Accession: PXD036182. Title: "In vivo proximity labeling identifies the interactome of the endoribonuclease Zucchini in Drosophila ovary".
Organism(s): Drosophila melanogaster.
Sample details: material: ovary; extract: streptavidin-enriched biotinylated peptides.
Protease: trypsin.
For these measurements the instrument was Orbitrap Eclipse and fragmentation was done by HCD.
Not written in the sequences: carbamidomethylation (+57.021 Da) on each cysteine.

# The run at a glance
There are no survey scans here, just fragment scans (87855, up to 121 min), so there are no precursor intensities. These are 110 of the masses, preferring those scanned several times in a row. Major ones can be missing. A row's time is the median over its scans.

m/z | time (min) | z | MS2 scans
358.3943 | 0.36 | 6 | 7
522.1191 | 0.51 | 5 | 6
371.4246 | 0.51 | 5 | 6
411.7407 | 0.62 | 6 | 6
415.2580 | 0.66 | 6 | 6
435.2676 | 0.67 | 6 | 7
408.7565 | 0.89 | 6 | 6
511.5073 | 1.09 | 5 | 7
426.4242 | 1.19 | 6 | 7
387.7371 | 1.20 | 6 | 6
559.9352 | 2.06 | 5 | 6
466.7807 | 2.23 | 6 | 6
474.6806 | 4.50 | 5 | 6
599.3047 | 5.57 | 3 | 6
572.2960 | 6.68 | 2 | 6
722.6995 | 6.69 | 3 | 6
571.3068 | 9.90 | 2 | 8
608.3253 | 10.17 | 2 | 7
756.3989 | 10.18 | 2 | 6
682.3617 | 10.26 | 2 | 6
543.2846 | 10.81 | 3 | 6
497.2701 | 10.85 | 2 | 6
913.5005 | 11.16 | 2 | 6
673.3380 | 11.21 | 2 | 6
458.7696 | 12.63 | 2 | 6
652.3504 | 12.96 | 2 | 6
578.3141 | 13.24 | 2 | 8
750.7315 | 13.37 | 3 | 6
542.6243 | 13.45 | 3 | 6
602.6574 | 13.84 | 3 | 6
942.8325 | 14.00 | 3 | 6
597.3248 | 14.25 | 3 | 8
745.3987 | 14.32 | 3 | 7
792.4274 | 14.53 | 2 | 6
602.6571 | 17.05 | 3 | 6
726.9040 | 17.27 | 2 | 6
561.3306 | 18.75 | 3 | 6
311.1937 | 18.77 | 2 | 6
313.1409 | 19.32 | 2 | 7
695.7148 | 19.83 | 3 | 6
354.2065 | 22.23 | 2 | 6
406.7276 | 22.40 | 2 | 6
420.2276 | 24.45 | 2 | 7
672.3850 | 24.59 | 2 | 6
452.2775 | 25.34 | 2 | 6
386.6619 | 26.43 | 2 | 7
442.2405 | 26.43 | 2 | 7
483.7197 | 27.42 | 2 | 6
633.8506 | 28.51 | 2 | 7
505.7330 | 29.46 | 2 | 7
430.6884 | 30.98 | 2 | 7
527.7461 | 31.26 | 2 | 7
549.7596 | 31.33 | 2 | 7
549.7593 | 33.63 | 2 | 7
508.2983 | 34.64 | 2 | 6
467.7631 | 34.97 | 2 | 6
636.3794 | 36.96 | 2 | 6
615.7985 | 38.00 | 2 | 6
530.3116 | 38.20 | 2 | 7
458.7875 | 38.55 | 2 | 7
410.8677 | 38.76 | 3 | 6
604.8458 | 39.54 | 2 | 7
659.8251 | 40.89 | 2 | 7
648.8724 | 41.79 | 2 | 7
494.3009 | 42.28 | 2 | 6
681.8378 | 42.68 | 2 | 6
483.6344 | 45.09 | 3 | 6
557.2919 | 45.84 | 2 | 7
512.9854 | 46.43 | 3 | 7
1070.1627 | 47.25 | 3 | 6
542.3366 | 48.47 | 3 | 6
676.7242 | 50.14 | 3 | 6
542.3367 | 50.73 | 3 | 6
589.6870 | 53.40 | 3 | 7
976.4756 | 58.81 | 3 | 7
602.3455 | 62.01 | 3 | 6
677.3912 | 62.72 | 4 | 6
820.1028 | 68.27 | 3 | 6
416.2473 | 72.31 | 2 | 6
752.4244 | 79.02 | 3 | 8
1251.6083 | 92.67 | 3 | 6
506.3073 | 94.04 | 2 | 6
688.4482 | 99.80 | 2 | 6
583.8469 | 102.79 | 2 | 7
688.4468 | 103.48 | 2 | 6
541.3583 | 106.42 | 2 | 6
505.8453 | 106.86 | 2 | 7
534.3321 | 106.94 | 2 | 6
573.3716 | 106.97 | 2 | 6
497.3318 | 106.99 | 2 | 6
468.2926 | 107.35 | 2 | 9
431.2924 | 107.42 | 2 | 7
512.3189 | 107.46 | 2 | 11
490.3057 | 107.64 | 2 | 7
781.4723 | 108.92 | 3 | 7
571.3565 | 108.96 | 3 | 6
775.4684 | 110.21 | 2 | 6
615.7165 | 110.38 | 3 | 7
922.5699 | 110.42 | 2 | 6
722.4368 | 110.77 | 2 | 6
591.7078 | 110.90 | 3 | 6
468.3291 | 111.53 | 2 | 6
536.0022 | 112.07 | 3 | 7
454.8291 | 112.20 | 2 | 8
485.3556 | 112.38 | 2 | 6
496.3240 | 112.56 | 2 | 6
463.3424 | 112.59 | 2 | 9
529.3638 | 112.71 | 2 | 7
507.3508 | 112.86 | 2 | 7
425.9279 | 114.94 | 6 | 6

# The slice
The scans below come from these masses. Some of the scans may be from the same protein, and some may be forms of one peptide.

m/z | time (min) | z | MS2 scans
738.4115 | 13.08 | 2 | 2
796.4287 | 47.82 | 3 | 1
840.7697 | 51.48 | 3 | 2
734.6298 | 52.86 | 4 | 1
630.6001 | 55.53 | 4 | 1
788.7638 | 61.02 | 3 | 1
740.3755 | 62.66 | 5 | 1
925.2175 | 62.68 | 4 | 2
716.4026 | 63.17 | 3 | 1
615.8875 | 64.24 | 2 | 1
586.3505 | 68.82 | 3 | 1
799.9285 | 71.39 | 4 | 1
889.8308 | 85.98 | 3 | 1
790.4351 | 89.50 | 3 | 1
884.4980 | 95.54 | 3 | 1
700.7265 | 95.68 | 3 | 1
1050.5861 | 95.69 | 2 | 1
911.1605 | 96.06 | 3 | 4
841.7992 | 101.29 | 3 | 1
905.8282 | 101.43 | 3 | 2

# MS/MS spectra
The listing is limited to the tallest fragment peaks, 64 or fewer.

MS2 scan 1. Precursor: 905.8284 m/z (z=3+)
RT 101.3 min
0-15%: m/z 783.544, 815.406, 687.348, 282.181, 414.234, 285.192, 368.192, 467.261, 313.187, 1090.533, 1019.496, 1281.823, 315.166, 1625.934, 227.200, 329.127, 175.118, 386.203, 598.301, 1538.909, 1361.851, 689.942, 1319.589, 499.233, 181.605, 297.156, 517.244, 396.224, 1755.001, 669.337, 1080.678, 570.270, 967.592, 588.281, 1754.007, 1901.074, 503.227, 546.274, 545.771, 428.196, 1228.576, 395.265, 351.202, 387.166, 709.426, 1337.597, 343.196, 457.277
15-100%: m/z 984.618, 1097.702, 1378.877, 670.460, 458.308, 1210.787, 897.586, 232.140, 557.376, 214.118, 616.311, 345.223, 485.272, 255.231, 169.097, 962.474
Top hit: AAAVTAMAQFGASCPALLSNILVLLGR (99%)
Assigned peaks: 169.097 [PA internal]; 175.118 [y1]; 214.118 [b3]; 232.140 [y2]; 282.181 [PAL internal]; 285.192 [a4]; 297.156 [LSN-H2O internal]; 313.187 [b4]; 315.166 [LSN internal]; 329.127 [CPA internal]; 343.196 [AAVT internal]; 345.223 [y3]; 395.265 [PALL internal]; 396.224 [b5-H2O]; 414.234 [b5]; 457.277 [a6]; 458.308 [y4]; 467.261 [b6-H2O]; 485.272 [b6]; 557.376 [y5]; 598.301 [b7-H2O]; 616.311 [b7]; 669.337 [b8-H2O]; 670.460 [y6]; 687.348 [b8]; 689.942 [y13 2+]; 783.544 [y7]; 815.406 [b9]; 897.586 [y8]; 962.474 [b10]; 967.592 [y9-NH3]; 984.618 [y9]; 1019.496 [b11]; 1080.678 [y10-NH3]; 1090.533 [b12]; 1097.702 [y10]; 1210.787 [y11]; 1281.823 [y12]; 1319.589 [b14-H2O]; 1337.597 [b14]; 1361.851 [y13-NH3]; 1378.877 [y13]; 1538.909 [y14]; 1625.934 [y15]; 1754.007 [y17]; 1755.001 [y17 isotope]; 1901.074 [y18]

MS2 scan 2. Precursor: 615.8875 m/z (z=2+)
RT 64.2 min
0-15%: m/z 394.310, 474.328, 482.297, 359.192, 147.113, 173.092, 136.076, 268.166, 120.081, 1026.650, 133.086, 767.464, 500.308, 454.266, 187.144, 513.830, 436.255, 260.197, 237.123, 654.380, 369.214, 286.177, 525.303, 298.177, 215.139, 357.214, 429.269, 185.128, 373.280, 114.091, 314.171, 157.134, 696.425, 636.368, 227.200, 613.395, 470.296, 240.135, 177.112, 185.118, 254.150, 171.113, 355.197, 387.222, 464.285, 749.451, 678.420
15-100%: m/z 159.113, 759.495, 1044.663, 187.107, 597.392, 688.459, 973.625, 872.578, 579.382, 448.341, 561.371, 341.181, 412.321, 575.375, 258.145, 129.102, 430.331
Top hit: SVATLAITTLLK (99%)
Assigned peaks: 129.102 [y1-H2O]; 147.113 [y1]; 157.134 [LA-CO internal]; 159.113 [a2]; 171.113 [VA internal]; 173.092 [AT internal]; 185.128 [LA internal]; 187.107 [b2]; 187.144 [TL-CO internal]; 215.139 [TL internal]; 240.135 [b3-H2O]; 258.145 [b3]; 260.197 [y2]; 268.166 [ATL-H2O internal]; 286.177 [ATL internal]; 341.181 [b4-H2O]; 357.214 [ATLA internal]; 359.192 [b4]; 373.280 [y3]; 387.222 [AITT internal]; 429.269 [ITTL internal]; 454.266 [b5-H2O]; 474.328 [y4]; 513.830 [y10-H2O 2+]; 525.303 [b6-H2O]; 575.375 [y5]; 688.459 [y6]; 759.495 [y7]; 872.578 [y8]; 973.625 [y9]; 1026.650 [y10-H2O]; 1044.663 [y10]

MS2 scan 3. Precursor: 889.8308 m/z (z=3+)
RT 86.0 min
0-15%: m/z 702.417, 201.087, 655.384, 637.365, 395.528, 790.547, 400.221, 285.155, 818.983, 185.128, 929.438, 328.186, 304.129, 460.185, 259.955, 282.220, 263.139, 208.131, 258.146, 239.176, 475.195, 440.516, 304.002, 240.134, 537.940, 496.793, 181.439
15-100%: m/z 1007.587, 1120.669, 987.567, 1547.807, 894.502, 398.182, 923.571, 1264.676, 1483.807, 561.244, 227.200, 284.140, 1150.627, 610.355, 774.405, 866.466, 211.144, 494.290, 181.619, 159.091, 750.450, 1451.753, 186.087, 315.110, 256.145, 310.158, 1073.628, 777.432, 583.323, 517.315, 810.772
Top hit: KEPVGVVGQIIPWNYPLLM(ox)LAWK (99%)
Assigned peaks: 159.091 [imm(W)]; 185.128 [LA internal]; 186.087 [GQ internal]; 211.144 [IP internal]; 240.134 [b2-H2O]; 256.145 [b5 2+]; 258.146 [b2]; 284.140 [PW internal]; 285.155 [VGQ internal]; 398.182 [PWN internal]; 494.290 [y8 2+]; 517.315 [y4]; 561.244 [PWNY internal]; 610.355 [b6]; 655.384 [PLLM(ox)LA internal]; 774.405 [y12 2+]; 777.432 [y6]; 894.502 [b9]; 923.571 [y8-CH4SO]; 987.567 [y8]; 1007.587 [b10]; 1120.669 [b11]; 1150.627 [y9]; 1264.676 [y10]; 1483.807 [y12-CH4SO]; 1547.807 [y12]

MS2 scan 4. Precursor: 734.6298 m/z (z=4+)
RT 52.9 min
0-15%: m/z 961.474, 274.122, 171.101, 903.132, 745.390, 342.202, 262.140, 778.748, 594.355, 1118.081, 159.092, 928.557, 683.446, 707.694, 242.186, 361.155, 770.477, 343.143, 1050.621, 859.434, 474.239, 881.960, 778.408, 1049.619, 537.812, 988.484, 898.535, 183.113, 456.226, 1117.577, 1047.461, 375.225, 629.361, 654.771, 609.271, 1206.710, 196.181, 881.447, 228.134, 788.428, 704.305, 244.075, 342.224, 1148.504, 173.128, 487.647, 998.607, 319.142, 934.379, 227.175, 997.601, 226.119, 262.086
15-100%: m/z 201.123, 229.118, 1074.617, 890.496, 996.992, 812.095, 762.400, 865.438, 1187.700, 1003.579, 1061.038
Top hit: DLLCTVLKACGEECVIAIKTNTALDK (99%)
Assigned peaks: 201.123 [a2]; 227.175 [LL internal]; 229.118 [b2]; 242.186 [LK internal]; 244.075 [CT-H2O internal]; 262.086 [CT internal]; 262.140 [y2]; 274.122 [LC internal]; 342.202 [b3]; 343.143 [CTV-H2O internal]; 361.155 [CTV internal]; 375.225 [y3]; 474.239 [LCTV internal]; 537.812 [y10 2+]; 594.355 [y11 2+]; 707.694 [y19 3+]; 745.390 [y20 3+]; 762.400 [y7]; 778.408 [y21 3+]; 778.748 [y21 3+ isotope]; 788.428 [y14 2+]; 812.095 [y22 3+]; 865.438 [y23 3+]; 890.496 [y8]; 903.132 [y24 3+]; 961.474 [y17 2+]; 988.484 [y18-NH3 2+]; 996.992 [y18 2+]; 1003.579 [y9]; 1061.038 [y19 2+]; 1074.617 [y10]; 1117.577 [y20 2+]; 1118.081 [y20 2+ isotope]; 1187.700 [y11]

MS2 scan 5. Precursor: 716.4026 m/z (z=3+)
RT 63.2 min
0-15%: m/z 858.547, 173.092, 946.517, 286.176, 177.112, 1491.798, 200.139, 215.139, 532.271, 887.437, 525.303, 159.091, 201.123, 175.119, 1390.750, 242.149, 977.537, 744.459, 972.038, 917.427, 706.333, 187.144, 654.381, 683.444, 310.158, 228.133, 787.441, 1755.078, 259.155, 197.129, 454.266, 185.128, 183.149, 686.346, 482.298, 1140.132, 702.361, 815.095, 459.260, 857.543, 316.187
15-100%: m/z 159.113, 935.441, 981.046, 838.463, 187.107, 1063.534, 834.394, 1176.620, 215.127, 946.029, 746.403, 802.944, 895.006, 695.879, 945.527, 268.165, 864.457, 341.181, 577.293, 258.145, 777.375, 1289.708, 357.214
Relative to scan 2, the neutral mass is about 916.43 Da heavier. Recurring here: scan 2's b2 and b3. Shifted by that mass: that scan's y1 to 1063.534 (y10 here), y2 to 1176.620 (y11 here), y3 to 1289.708 (y12 here), y4 to 1390.750 (y13 here), y5 to 1491.798 (y14 here).
Top hit: SVATLAITTLLKTGAESSVER (99%)
Assigned peaks: 159.113 [a2]; 173.092 [AT internal]; 175.119 [y1]; 185.128 [LA internal]; 187.107 [b2]; 187.144 [TL-CO internal]; 197.129 [TL-H2O internal]; 215.139 [TL internal]; 258.145 [b3]; 268.165 [ATL-H2O internal]; 286.176 [ATL internal]; 316.187 [ITT internal]; 341.181 [b4-H2O]; 357.214 [ATLA internal]; 454.266 [b5-H2O]; 525.303 [b6-H2O]; 532.271 [y10 2+]; 577.293 [y5]; 695.879 [y13 2+]; 706.333 [y6]; 746.403 [y14 2+]; 777.375 [y7]; 802.944 [y15 2+]; 834.394 [y8]; 838.463 [y16 2+]; 895.006 [y17 2+]; 917.427 [y9-H2O]; 935.441 [y9]; 945.527 [y18 2+]; 946.029 [y18 2+ isotope]; 972.038 [y19-H2O 2+]; 981.046 [y19 2+]; 1063.534 [y10]; 1176.620 [y11]; 1289.708 [y12]; 1390.750 [y13]; 1491.798 [y14]

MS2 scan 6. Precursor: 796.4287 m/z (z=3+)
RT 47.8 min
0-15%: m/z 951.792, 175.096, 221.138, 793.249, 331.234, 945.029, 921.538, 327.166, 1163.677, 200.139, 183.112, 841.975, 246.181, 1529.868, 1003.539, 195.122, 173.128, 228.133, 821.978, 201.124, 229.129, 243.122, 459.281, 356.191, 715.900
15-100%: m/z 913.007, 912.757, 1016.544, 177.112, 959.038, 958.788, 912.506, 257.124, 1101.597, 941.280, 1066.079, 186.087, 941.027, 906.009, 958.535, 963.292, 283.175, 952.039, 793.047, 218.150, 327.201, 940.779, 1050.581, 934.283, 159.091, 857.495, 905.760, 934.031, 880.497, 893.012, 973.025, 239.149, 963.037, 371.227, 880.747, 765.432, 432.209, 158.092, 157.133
Top hit: NAAVSCAALVSSLRLANTAGDVVK (90%)
Assigned peaks: 158.092 [a2]; 173.128 [y3 2+]; 186.087 [b2]; 229.129 [a3]; 246.181 [y2]; 257.124 [b3]; 356.191 [b4]; 371.227 [ALVS internal]; 715.900 [y14 2+]; 765.432 [y15 2+]; 821.978 [y16 2+]; 857.495 [y17 2+]; 893.012 [y18 2+]; 973.025 [y19 2+]; 1016.544 [y20 2+]; 1066.079 [y21 2+]; 1101.597 [y22 2+]; 1529.868 [y15]

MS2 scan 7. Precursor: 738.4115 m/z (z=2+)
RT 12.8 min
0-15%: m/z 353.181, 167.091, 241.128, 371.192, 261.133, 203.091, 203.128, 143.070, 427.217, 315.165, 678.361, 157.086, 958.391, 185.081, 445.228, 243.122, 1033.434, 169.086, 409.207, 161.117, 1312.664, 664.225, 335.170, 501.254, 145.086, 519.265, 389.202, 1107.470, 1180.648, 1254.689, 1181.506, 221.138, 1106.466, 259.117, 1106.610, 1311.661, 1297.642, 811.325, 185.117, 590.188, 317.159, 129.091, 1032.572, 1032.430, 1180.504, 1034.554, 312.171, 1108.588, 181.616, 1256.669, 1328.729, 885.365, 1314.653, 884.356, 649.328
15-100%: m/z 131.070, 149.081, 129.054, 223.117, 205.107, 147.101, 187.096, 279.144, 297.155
Top hit: none found

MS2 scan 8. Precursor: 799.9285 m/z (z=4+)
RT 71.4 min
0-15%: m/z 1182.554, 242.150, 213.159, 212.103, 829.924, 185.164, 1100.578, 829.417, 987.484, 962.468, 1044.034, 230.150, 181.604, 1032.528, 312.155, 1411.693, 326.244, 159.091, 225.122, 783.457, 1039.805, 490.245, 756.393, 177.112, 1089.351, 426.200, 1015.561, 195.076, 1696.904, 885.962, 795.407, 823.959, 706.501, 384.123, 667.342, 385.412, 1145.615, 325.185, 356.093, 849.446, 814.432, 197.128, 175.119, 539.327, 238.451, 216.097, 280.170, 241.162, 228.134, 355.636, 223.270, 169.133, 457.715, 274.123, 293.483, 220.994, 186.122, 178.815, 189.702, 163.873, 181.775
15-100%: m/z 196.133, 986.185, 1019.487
Top hit: LQSDIAELKIISDIFVTKYGPQFAEQSR (90%)
Assigned peaks: 175.119 [y1]; 225.122 [b2-NH3]; 242.150 [b2]; 312.155 [b3-NH3]; 426.200 [b4-H2O]; 829.417 [y14 2+]; 829.924 [y14 2+ isotope]; 885.962 [y15 2+]; 962.468 [y8]; 1019.487 [y9]; 1182.554 [y10]; 1411.693 [y12]

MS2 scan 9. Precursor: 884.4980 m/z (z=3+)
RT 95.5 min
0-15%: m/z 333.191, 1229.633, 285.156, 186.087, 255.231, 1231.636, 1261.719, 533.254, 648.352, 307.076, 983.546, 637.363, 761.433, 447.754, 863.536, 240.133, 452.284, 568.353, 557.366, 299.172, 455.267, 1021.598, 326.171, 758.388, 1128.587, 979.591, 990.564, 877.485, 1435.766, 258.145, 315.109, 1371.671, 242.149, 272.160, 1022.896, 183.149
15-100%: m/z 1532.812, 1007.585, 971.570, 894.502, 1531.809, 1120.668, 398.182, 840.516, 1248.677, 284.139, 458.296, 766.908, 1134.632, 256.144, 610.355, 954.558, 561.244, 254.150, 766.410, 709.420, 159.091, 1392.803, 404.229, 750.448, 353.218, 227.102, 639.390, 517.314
Against scan 3, this peptide measures about 16.00 Da lighter. Shared peaks include scan 3's b2, b5 2+, b6, b9, b10, b11 and y4. Shifted by that mass: scan 3's y6 to 761.433, y8 to 971.570, y9 to 1134.632, y10 to 1248.677, y12 to 1531.809.
Top hit: KEPVGVVGQIIPWNYPLLMLAWK (99%)
Assigned peaks: 159.091 [imm(W)]; 186.087 [GQ internal]; 227.102 [EP internal]; 240.133 [b2-H2O]; 242.149 [QI internal]; 254.150 [PVG internal]; 256.144 [b5 2+]; 258.145 [b2]; 284.139 [PW internal]; 285.156 [VGQ internal]; 299.172 [GQI internal]; 326.171 [EPV internal]; 333.191 [y2]; 353.218 [PVGV internal]; 398.182 [PWN internal]; 404.229 [y3]; 447.754 [b9 2+]; 452.284 [QIIP internal]; 455.267 [PLLM internal]; 517.314 [y4]; 561.244 [PWNY internal]; 568.353 [PLLML internal]; 610.355 [b6]; 639.390 [PLLMLA internal]; 648.352 [y5]; 709.420 [b7]; 761.433 [y6]; 766.410 [y12 2+]; 766.908 [y12 2+ isotope]; 894.502 [b9]; 971.570 [y8]; 979.591 [a10]; 990.564 [b10-NH3]; 1007.585 [b10]; 1120.668 [b11]; 1134.632 [y9]; 1248.677 [y10]; 1531.809 [y12]; 1532.812 [y12 isotope]
Another precursor seems to contribute: GTLIIQFEVIFPEVINPSVVPTLK [z=3] - 272.160 [b3]; 458.296 [y4]; 557.366 [y5]; 840.516 [y8]; 954.558 [y9]; 1261.719 [b11]; 1392.803 [y13]

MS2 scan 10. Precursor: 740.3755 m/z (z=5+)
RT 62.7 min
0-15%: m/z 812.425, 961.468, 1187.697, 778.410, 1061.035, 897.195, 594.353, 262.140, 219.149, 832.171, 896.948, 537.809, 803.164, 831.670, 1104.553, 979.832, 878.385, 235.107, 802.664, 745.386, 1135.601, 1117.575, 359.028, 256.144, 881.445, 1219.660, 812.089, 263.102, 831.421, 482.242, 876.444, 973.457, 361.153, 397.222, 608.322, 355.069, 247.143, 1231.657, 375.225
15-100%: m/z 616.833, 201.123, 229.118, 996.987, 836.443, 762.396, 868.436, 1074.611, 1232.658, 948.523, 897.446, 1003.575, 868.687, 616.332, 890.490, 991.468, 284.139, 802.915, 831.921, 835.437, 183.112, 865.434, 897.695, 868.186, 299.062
Relative to scan 4, this peptide measures about 762.35 Da heavier. Recurring here: scan 4's y17 2+, y18 2+, y19 2+, y20 2+, y20 3+, y21 3+, y22 3+ and y23 3+. Shifted by that mass: scan 4's b2 to 991.468 (b9 here), b3 to 1104.553 (b10 here).
Top hit: LDFDSGKDLLCTVLKACGEECVIAIKTNTALDK (99%)
Assigned peaks: 201.123 [a2]; 229.118 [b2]; 262.140 [y2]; 361.153 [CTV internal]; 375.225 [y3]; 537.809 [y10 2+]; 594.353 [y11 2+]; 745.386 [y20 3+]; 762.396 [y7]; 778.410 [y21 3+]; 812.089 [y22 3+]; 812.425 [y22 3+ isotope]; 865.434 [y23 3+]; 878.385 [b8]; 881.445 [y16 2+]; 890.490 [y8]; 961.468 [y17 2+]; 973.457 [b9-H2O]; 991.468 [b9]; 996.987 [y18 2+]; 1003.575 [y9]; 1061.035 [y19 2+]; 1074.611 [y10]; 1104.553 [b10]; 1117.575 [y20 2+]; 1187.697 [y11]

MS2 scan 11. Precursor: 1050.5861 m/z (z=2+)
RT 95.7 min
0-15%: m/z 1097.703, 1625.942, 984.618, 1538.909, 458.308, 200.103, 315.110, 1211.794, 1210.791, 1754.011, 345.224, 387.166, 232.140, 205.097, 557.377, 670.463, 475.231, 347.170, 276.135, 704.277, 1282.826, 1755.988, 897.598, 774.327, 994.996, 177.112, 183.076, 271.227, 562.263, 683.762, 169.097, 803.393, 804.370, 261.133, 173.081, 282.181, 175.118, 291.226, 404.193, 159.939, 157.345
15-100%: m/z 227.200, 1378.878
Relative to scan 1, this peptide measures about 615.31 Da lighter. Recurring here: scan 1's y8, y9, y10, y11, y13, y14, y15 and y17. Shifted by that mass: that scan's b9 to 200.103 (b2 here), b10 to 347.170 (b3 here), b11 to 404.193 (b4 here), b12 to 475.231 (b5 here).
Top hit: AQFGASCPALLSNILVLLGR (99%)
Assigned peaks: 169.097 [PA internal]; 175.118 [y1]; 183.076 [b2-NH3]; 200.103 [b2]; 205.097 [FG internal]; 232.140 [y2]; 276.135 [QF internal]; 282.181 [PAL internal]; 345.224 [y3]; 347.170 [b3]; 387.166 [b4-NH3]; 404.193 [b4]; 458.308 [y4]; 475.231 [b5]; 557.377 [y5]; 562.263 [b6]; 670.463 [y6]; 704.277 [b7-H2O]; 897.598 [y8]; 984.618 [y9]; 1097.703 [y10]; 1210.791 [y11]; 1211.794 [y11 isotope]; 1378.878 [y13]; 1538.909 [y14]; 1625.942 [y15]; 1754.011 [y17]

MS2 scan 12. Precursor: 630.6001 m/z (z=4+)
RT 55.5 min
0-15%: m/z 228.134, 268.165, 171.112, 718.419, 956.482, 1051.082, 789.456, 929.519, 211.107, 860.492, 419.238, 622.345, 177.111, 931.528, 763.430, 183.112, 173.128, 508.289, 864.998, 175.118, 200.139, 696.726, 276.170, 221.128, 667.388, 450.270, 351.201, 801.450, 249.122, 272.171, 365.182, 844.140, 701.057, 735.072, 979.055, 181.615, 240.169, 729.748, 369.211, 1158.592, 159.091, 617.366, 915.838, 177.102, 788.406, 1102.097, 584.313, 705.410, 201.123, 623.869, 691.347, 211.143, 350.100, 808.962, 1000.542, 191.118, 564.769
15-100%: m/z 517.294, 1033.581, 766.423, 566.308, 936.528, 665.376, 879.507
Top hit: VAFTGSVEIGRIVMQAAATSNLKR (99%)
Assigned peaks: 171.112 [b2]; 175.118 [y1]; 200.139 [y3-NH3 2+]; 351.201 [y6-NH3 2+]; 617.366 [y5]; 665.376 [b13 2+]; 701.057 [y20 3+]; 718.419 [y6]; 789.456 [y7]; 860.492 [y8]; 864.998 [y16 2+]; 929.519 [y17 2+]; 931.528 [y9]; 979.055 [y18 2+]; 1051.082 [y20 2+]
Another precursor seems to contribute: LNPGITVFFPR [z=2] - 228.134 [b2]; 272.171 [y2]; 419.238 [y3]; 566.308 [y4]; 766.423 [y6]; 879.507 [y7]; 936.528 [y8]; 1033.581 [y9]

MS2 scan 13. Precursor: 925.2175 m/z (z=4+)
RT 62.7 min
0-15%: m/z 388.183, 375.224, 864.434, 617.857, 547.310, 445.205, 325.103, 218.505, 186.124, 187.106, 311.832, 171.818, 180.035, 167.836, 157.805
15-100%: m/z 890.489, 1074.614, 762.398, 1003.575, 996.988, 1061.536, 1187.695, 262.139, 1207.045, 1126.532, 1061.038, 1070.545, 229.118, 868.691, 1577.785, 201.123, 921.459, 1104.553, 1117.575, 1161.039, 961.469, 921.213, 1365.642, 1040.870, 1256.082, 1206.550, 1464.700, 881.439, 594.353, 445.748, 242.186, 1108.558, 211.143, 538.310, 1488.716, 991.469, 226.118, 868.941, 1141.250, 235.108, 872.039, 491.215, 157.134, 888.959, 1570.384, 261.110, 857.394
The same neutral mass as scan 10, in a different charge state and at about the same time. Shared peaks include that scan's y9, y10, y11, y11 2+, y17 2+, y18 2+, y19 2+ and y20 2+.
Top hit: LDFDSGKDLLCTVLKACGEECVIAIKTNTALDK (99%)
Assigned peaks: 186.124 [GK internal]; 201.123 [a2]; 229.118 [b2]; 242.186 [LK internal]; 262.139 [y2]; 375.224 [y3]; 388.183 [DSGK internal]; 445.748 [y8 2+]; 491.215 [b4]; 547.310 [y5]; 594.353 [y11 2+]; 762.398 [y7]; 888.959 [b16 2+]; 890.489 [y8]; 961.469 [y17 2+]; 991.469 [b9]; 996.988 [y18 2+]; 1003.575 [y9]; 1040.870 [y28 3+]; 1061.038 [y19 2+]; 1061.536 [y19 2+ isotope]; 1074.614 [y10]; 1104.553 [b10]; 1108.558 [b30 3+]; 1117.575 [y20 2+]; 1126.532 [b20 2+]; 1187.695 [y11]; 1206.550 [b21 2+]; 1207.045 [b21 2+ isotope]; 1256.082 [b22 2+]; 1365.642 [b12]; 1464.700 [b13]; 1577.785 [b14]

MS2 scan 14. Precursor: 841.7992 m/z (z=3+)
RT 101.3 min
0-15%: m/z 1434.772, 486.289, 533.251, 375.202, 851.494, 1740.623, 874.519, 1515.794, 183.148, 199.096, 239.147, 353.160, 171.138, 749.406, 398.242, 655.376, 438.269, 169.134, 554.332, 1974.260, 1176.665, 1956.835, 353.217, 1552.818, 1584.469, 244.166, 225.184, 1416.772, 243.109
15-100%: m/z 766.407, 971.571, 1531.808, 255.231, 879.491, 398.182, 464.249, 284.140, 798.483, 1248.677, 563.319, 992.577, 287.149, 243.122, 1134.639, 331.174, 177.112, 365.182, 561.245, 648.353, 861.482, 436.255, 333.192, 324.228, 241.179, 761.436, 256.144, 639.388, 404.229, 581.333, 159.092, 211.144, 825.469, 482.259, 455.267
Against scan 9, this peptide measures about 128.10 Da lighter. The peaks in common include scan 9's y2, y3, y5, y6, y8, y9, y10 and y12. Moved by the same mass: scan 9's b6 to 482.259 (b5 here), b7 to 581.333 (b6 here), b9 to 766.407 (b8 here), b10 to 879.491 (b9 here), b11 to 992.577 (b10 here).
Top hit: EPVGVVGQIIPWNYPLLMLAWK (99%)
Assigned peaks: 159.092 [imm(W)]; 183.148 [IP-CO internal]; 211.144 [IP internal]; 256.144 [PW-CO internal]; 284.140 [PW internal]; 324.228 [IIP internal]; 333.192 [y2]; 353.217 [PVGV internal]; 365.182 [b4-H2O]; 398.182 [PWN internal]; 398.242 [VGQI internal]; 404.229 [y3]; 455.267 [PLLM internal]; 464.249 [b5-H2O]; 482.259 [b5]; 486.289 [y8 2+]; 561.245 [PWNY internal]; 563.319 [b6-H2O]; 581.333 [b6]; 639.388 [PLLMLA internal]; 648.353 [y5]; 761.436 [y6]; 766.407 [b8]; 851.494 [a9]; 861.482 [b9-H2O]; 874.519 [y7]; 879.491 [b9]; 971.571 [y8]; 992.577 [b10]; 1134.639 [y9]; 1248.677 [y10]; 1531.808 [y12]; 1552.818 [b14]

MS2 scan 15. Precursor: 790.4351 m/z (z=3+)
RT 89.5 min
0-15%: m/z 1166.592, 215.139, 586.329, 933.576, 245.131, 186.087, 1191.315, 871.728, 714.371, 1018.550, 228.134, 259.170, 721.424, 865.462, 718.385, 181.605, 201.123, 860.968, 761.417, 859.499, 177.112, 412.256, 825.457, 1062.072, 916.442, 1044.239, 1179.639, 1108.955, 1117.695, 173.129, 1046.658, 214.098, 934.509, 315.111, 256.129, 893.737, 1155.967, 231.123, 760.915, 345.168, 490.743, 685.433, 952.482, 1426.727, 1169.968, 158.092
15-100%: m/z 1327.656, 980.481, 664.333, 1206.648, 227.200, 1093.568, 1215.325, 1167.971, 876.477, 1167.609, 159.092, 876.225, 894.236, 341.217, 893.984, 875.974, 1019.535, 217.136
Top hit: MLSPAFSILQLFCSSPKATLR at M+2 (90%)
Assigned peaks: 158.092 [y1-NH3]; 217.136 [a2]; 245.131 [b2]; 685.433 [y6]; 760.915 [y13 2+]; 761.417 [y13 2+ isotope]; 859.499 [y8]; 860.968 [y15 2+]; 934.509 [y16 2+]; 1018.550 [y18 2+]; 1019.535 [y9]; 1062.072 [y19 2+]; 1166.592 [y10]

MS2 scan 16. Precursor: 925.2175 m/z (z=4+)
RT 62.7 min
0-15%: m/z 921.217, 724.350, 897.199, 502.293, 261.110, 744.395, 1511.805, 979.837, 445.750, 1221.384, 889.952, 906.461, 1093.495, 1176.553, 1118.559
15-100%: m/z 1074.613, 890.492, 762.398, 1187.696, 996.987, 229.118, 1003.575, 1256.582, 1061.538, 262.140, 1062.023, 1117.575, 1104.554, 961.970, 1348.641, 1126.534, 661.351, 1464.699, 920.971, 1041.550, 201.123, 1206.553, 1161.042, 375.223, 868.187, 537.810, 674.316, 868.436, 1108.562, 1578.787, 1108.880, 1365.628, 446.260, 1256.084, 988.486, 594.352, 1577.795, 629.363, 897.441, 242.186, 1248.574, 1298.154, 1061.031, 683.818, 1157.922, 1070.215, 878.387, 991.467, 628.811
Same precursor as scan 13 and at about the same time. The peaks in common include scan 13's y8 2+, y9, y10, y11, y11 2+, y18 2+, y19 2+ and y20 2+.
Top hit: LDFDSGKDLLCTVLKACGEECVIAIKTNTALDK (99%)
Assigned peaks: 201.123 [a2]; 229.118 [b2]; 242.186 [LK internal]; 262.140 [y2]; 375.223 [y3]; 445.750 [y8 2+]; 446.260 [y4]; 502.293 [y9 2+]; 537.810 [y10 2+]; 594.352 [y11 2+]; 661.351 [y6]; 674.316 [b12-H2O 2+]; 762.398 [y7]; 868.187 [y31 4+]; 868.436 [y31 4+ isotope]; 878.387 [b8]; 890.492 [y8]; 988.486 [b18-H2O 2+]; 991.467 [b9]; 996.987 [y18 2+]; 1003.575 [y9]; 1061.031 [y19 2+]; 1074.613 [y10]; 1104.554 [b10]; 1117.575 [y20 2+]; 1126.534 [b20 2+]; 1187.696 [y11]; 1206.553 [b21 2+]; 1256.084 [b22 2+]; 1256.582 [b22 2+ isotope]; 1365.628 [b12]; 1464.699 [b13]; 1577.795 [b14]; 1578.787 [b14 isotope]

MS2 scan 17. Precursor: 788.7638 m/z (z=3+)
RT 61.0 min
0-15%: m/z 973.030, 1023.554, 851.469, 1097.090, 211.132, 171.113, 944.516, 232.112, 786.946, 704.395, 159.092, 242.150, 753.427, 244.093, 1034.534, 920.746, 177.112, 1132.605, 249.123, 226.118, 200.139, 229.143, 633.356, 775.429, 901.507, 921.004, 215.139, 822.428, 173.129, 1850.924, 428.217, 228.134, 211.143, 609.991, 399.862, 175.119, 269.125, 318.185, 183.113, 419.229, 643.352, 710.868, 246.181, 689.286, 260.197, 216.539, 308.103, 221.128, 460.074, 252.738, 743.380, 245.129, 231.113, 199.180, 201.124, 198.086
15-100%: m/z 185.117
Top hit: VAFTGSVEIGRIVMQAAATSNLK at M+1 (99%)
Assigned peaks: 171.113 [b2]; 260.197 [y2]; 318.185 [b3]; 419.229 [b4]; 633.356 [y6]; 704.395 [y7]; 775.429 [y8]; 786.946 [y15 2+]; 851.469 [y16 2+]; 944.516 [y18 2+]; 973.030 [y19 2+]; 1023.554 [y20 2+]; 1034.534 [y10]; 1097.090 [y21 2+]; 1132.605 [y22 2+]

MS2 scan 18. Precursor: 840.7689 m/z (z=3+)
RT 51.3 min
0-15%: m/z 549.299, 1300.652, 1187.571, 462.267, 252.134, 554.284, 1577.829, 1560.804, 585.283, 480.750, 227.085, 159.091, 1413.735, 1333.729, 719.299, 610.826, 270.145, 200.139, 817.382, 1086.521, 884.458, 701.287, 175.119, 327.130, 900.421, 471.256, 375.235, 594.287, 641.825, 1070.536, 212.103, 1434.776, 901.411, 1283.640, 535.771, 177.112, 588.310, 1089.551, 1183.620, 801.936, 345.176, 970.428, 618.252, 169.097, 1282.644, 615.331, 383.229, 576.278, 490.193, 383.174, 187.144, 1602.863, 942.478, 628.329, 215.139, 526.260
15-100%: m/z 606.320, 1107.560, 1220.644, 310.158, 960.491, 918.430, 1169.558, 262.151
Top hit: LTAANSNLSEADLLQAK(ac)AESLYR (65%)
Assigned peaks: 175.119 [y1]; 187.144 [a2]; 215.139 [b2]; 471.256 [b5]; 554.284 [y9 2+]; 610.826 [y10 2+]; 1089.551 [y9-H2O]; 1107.560 [y9]; 1169.558 [b12-H2O]; 1187.571 [b12]; 1220.644 [y10]; 1282.644 [b13-H2O]; 1283.640 [b13-H2O isotope]; 1300.652 [b13]; 1333.729 [y11]; 1413.735 [b14]

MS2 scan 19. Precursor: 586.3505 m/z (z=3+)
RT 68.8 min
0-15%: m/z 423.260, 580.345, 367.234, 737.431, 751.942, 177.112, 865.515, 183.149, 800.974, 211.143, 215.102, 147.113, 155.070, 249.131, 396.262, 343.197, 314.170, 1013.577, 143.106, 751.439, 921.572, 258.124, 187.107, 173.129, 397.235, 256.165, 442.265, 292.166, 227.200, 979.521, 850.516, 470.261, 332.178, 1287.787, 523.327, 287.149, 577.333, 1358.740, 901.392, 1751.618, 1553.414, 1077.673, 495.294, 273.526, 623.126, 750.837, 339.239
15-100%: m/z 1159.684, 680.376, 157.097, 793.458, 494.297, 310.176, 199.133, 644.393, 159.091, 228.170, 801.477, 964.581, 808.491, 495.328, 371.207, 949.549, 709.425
Top hit: GVVDVKPLGVIWALYK (99%)
Assigned peaks: 147.113 [y1]; 157.097 [b2]; 159.091 [imm(W)]; 183.149 [PL-CO internal]; 187.107 [VD-CO internal]; 211.143 [PL internal]; 215.102 [VD internal]; 228.170 [a3]; 256.165 [b3]; 258.124 [WA internal]; 292.166 [y2-H2O]; 310.176 [y2]; 314.170 [VVD internal]; 332.178 [y5-NH3 2+]; 339.239 [KPL internal]; 343.197 [DVK internal]; 367.234 [PLGV internal]; 371.207 [IWA internal]; 396.262 [KPLG internal]; 397.235 [y6 2+]; 423.260 [y3]; 442.265 [a5]; 470.261 [b5]; 494.297 [y4]; 580.345 [y10 2+]; 644.393 [y11 2+]; 680.376 [y5]; 751.439 [y13 2+]; 793.458 [y6]; 800.974 [y14 2+]; 801.477 [y14 2+ isotope]; 808.491 [b8]; 850.516 [y15 2+]; 865.515 [b9]; 949.549 [y8]; 964.581 [b10]; 1077.673 [b11]; 1159.684 [y10]; 1287.787 [y11]

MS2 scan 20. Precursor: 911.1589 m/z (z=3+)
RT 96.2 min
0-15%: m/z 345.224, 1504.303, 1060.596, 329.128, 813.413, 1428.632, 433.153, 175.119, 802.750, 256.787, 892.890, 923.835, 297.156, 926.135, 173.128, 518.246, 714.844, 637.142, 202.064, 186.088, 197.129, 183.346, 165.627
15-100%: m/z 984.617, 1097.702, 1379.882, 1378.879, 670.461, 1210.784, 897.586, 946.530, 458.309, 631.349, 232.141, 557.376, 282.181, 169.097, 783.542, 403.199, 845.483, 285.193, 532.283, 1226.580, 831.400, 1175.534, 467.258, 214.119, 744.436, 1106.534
Compared with scan 1, the neutral mass is about 15.99 Da heavier. The peaks in common include scan 1's y5, y6, y7, y8, y9, y10, y11 and y13. Shifted by that mass: scan 1's b9 to 831.400, b12 to 1106.534.
Top hit: AAAVTAM(ox)AQFGASCPALLSNILVLLGR (99%)
Assigned peaks: 169.097 [PA internal]; 175.119 [y1]; 214.119 [b3]; 232.141 [y2]; 282.181 [PAL internal]; 329.128 [CPA internal]; 345.224 [y3]; 458.309 [y4]; 467.258 [b6-H2O]; 557.376 [y5]; 670.461 [y6]; 783.542 [y7]; 831.400 [b9]; 897.586 [y8]; 984.617 [y9]; 1097.702 [y10]; 1106.534 [b12]; 1175.534 [b13-H2O]; 1210.784 [y11]; 1378.879 [y13]; 1379.882 [y13 isotope]

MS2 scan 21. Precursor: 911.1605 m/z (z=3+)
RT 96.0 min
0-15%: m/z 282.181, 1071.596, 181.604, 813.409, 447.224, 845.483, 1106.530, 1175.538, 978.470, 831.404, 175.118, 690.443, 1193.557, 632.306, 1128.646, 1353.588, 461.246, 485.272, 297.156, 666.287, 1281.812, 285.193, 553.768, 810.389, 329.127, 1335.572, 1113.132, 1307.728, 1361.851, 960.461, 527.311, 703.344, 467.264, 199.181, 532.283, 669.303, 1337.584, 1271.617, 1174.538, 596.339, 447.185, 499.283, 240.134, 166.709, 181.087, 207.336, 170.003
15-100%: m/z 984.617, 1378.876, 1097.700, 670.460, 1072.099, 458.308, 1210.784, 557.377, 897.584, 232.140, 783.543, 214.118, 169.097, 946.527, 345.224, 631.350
Same precursor as scan 20 and at about the same time. Shared peaks include scan 20's y5, y6, y7, y8, y9, y10, y11 and y13.
Top hit: AAAVTAM(ox)AQFGASCPALLSNILVLLGR (99%)
Assigned peaks: 169.097 [PA internal]; 175.118 [y1]; 214.118 [b3]; 232.140 [y2]; 282.181 [PAL internal]; 329.127 [CPA internal]; 345.224 [y3]; 458.308 [y4]; 467.264 [b6-H2O]; 485.272 [b6]; 557.377 [y5]; 596.339 [PALLSN internal]; 632.306 [b7]; 670.460 [y6]; 703.344 [b8]; 783.543 [y7]; 831.404 [b9]; 897.584 [y8]; 960.461 [b10-H2O]; 978.470 [b10]; 984.617 [y9]; 1097.700 [y10]; 1106.530 [b12]; 1193.557 [b13]; 1210.784 [y11]; 1281.812 [y12]; 1335.572 [b14-H2O]; 1353.588 [b14]; 1361.851 [y13-NH3]; 1378.876 [y13]
Another precursor seems to contribute: FAYNTGPLMGMATAFTLTTLVATNAR [z=3] - 461.246 [y4]; 532.283 [y5]; 631.350 [y6]; 845.483 [y8]; 946.527 [y9]; 1307.728 [y12]

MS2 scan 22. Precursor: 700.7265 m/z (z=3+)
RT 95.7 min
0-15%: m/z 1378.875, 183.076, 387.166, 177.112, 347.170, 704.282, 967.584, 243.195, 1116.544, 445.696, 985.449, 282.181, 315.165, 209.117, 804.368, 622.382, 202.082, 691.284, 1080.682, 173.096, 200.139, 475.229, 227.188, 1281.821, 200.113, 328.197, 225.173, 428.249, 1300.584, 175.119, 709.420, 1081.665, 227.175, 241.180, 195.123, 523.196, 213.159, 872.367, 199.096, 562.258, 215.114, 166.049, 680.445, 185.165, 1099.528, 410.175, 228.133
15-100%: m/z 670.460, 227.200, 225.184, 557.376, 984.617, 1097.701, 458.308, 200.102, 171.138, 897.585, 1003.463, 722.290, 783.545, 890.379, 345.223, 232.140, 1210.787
Same neutral mass as scan 11, in a different charge state and at about the same time. Recurring here: that scan's y4, y5, y6, y8, y9, y10, y11 and y13.
Top hit: AQFGASCPALLSNILVLLGR (99%)
Assigned peaks: 175.119 [y1]; 183.076 [b2-NH3]; 185.165 [LV-CO internal]; 200.102 [b2]; 200.139 [NI-CO internal]; 202.082 [SN internal]; 213.159 [LV internal]; 215.114 [y2-NH3]; 227.175 [LL internal]; 228.133 [NI internal]; 232.140 [y2]; 282.181 [PAL internal]; 315.165 [LSN internal]; 328.197 [y3-NH3]; 345.223 [y3]; 347.170 [b3]; 387.166 [b4-NH3]; 428.249 [LLSN internal]; 458.308 [y4]; 475.229 [b5]; 557.376 [y5]; 562.258 [b6]; 670.460 [y6]; 704.282 [b7-H2O]; 722.290 [b7]; 783.545 [y7]; 872.367 [b9-H2O]; 890.379 [b9]; 897.585 [y8]; 967.584 [y9-NH3]; 984.617 [y9]; 985.449 [b10-H2O]; 1003.463 [b10]; 1080.682 [y10-NH3]; 1097.701 [y10]; 1099.528 [b11-NH3]; 1116.544 [b11]; 1210.787 [y11]; 1281.821 [y12]; 1300.584 [b13-NH3]; 1378.875 [y13]

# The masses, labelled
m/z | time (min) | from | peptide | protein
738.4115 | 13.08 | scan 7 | unknown | -
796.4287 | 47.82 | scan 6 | NAAVSCAALVSSLRLANTAGDVVK | gammaCOP
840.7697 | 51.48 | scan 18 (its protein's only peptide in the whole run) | LTAANSNLSEADLLQAK(ac)AESLYR (uncertain) | F-box only protein 9 (Q9VG61), if the peptide is right (rests on one peptide)
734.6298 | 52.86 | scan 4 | DLLCTVLKACGEECVIAIKTNTALDK | eEF5
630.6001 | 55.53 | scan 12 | VAFTGSVEIGRIVMQAAATSNLKR | Uncharacterized protein, isoform B (A0A0B4K6I6)
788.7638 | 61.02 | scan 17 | VAFTGSVEIGRIVMQAAATSNLK at M+1 | Uncharacterized protein, isoform B (A0A0B4K6I6)
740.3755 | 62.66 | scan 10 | LDFDSGKDLLCTVLKACGEECVIAIKTNTALDK | eEF5
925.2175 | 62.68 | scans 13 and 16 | LDFDSGKDLLCTVLKACGEECVIAIKTNTALDK | eEF5
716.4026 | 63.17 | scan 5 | SVATLAITTLLKTGAESSVER | gammaCOP
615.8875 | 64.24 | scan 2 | SVATLAITTLLK | gammaCOP
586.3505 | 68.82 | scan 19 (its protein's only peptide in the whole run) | GVVDVKPLGVIWALYK | Ublcp1 (rests on one peptide)
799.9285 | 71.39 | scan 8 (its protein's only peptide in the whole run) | LQSDIAELKIISDIFVTKYGPQFAEQSR | Ist1 (rests on one peptide)
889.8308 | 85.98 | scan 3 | KEPVGVVGQIIPWNYPLLM(ox)LAWK | Uncharacterized protein, isoform B (A0A0B4K6I6)
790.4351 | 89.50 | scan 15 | MLSPAFSILQLFCSSPKATLR at M+2 | gammaCOP
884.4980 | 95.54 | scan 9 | KEPVGVVGQIIPWNYPLLMLAWK | Uncharacterized protein, isoform B (A0A0B4K6I6)
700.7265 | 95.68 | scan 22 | AQFGASCPALLSNILVLLGR | gammaCOP
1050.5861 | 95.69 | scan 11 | AQFGASCPALLSNILVLLGR | gammaCOP
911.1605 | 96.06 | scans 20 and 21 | AAAVTAM(ox)AQFGASCPALLSNILVLLGR | gammaCOP
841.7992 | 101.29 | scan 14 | EPVGVVGQIIPWNYPLLMLAWK | Uncharacterized protein, isoform B (A0A0B4K6I6)
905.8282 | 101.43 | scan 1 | AAAVTAMAQFGASCPALLSNILVLLGR | gammaCOP

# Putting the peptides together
- Scans 1, 2, 5, 6, 11, 15, 20, 21 and 22: 6 peptides of Coatomer subunit gamma (gammaCOP, Q8I0G5). These scans cover residues 157-180, 293-313, 348-368 and 498-524 of its 883 residues.
- Scans 3, 9, 12, 14 and 17: 4 peptides of Uncharacterized protein, isoform B (CT19744, A0A0B4K6I6). These scans cover residues 168-190 and 253-276 of its 508 residues.
- Scans 4, 10, 13 and 16: 2 peptides of Eukaryotic translation initiation factor 5A (eEF5, Q9GU68). These scans cover residues 127-159 of its 159 residues.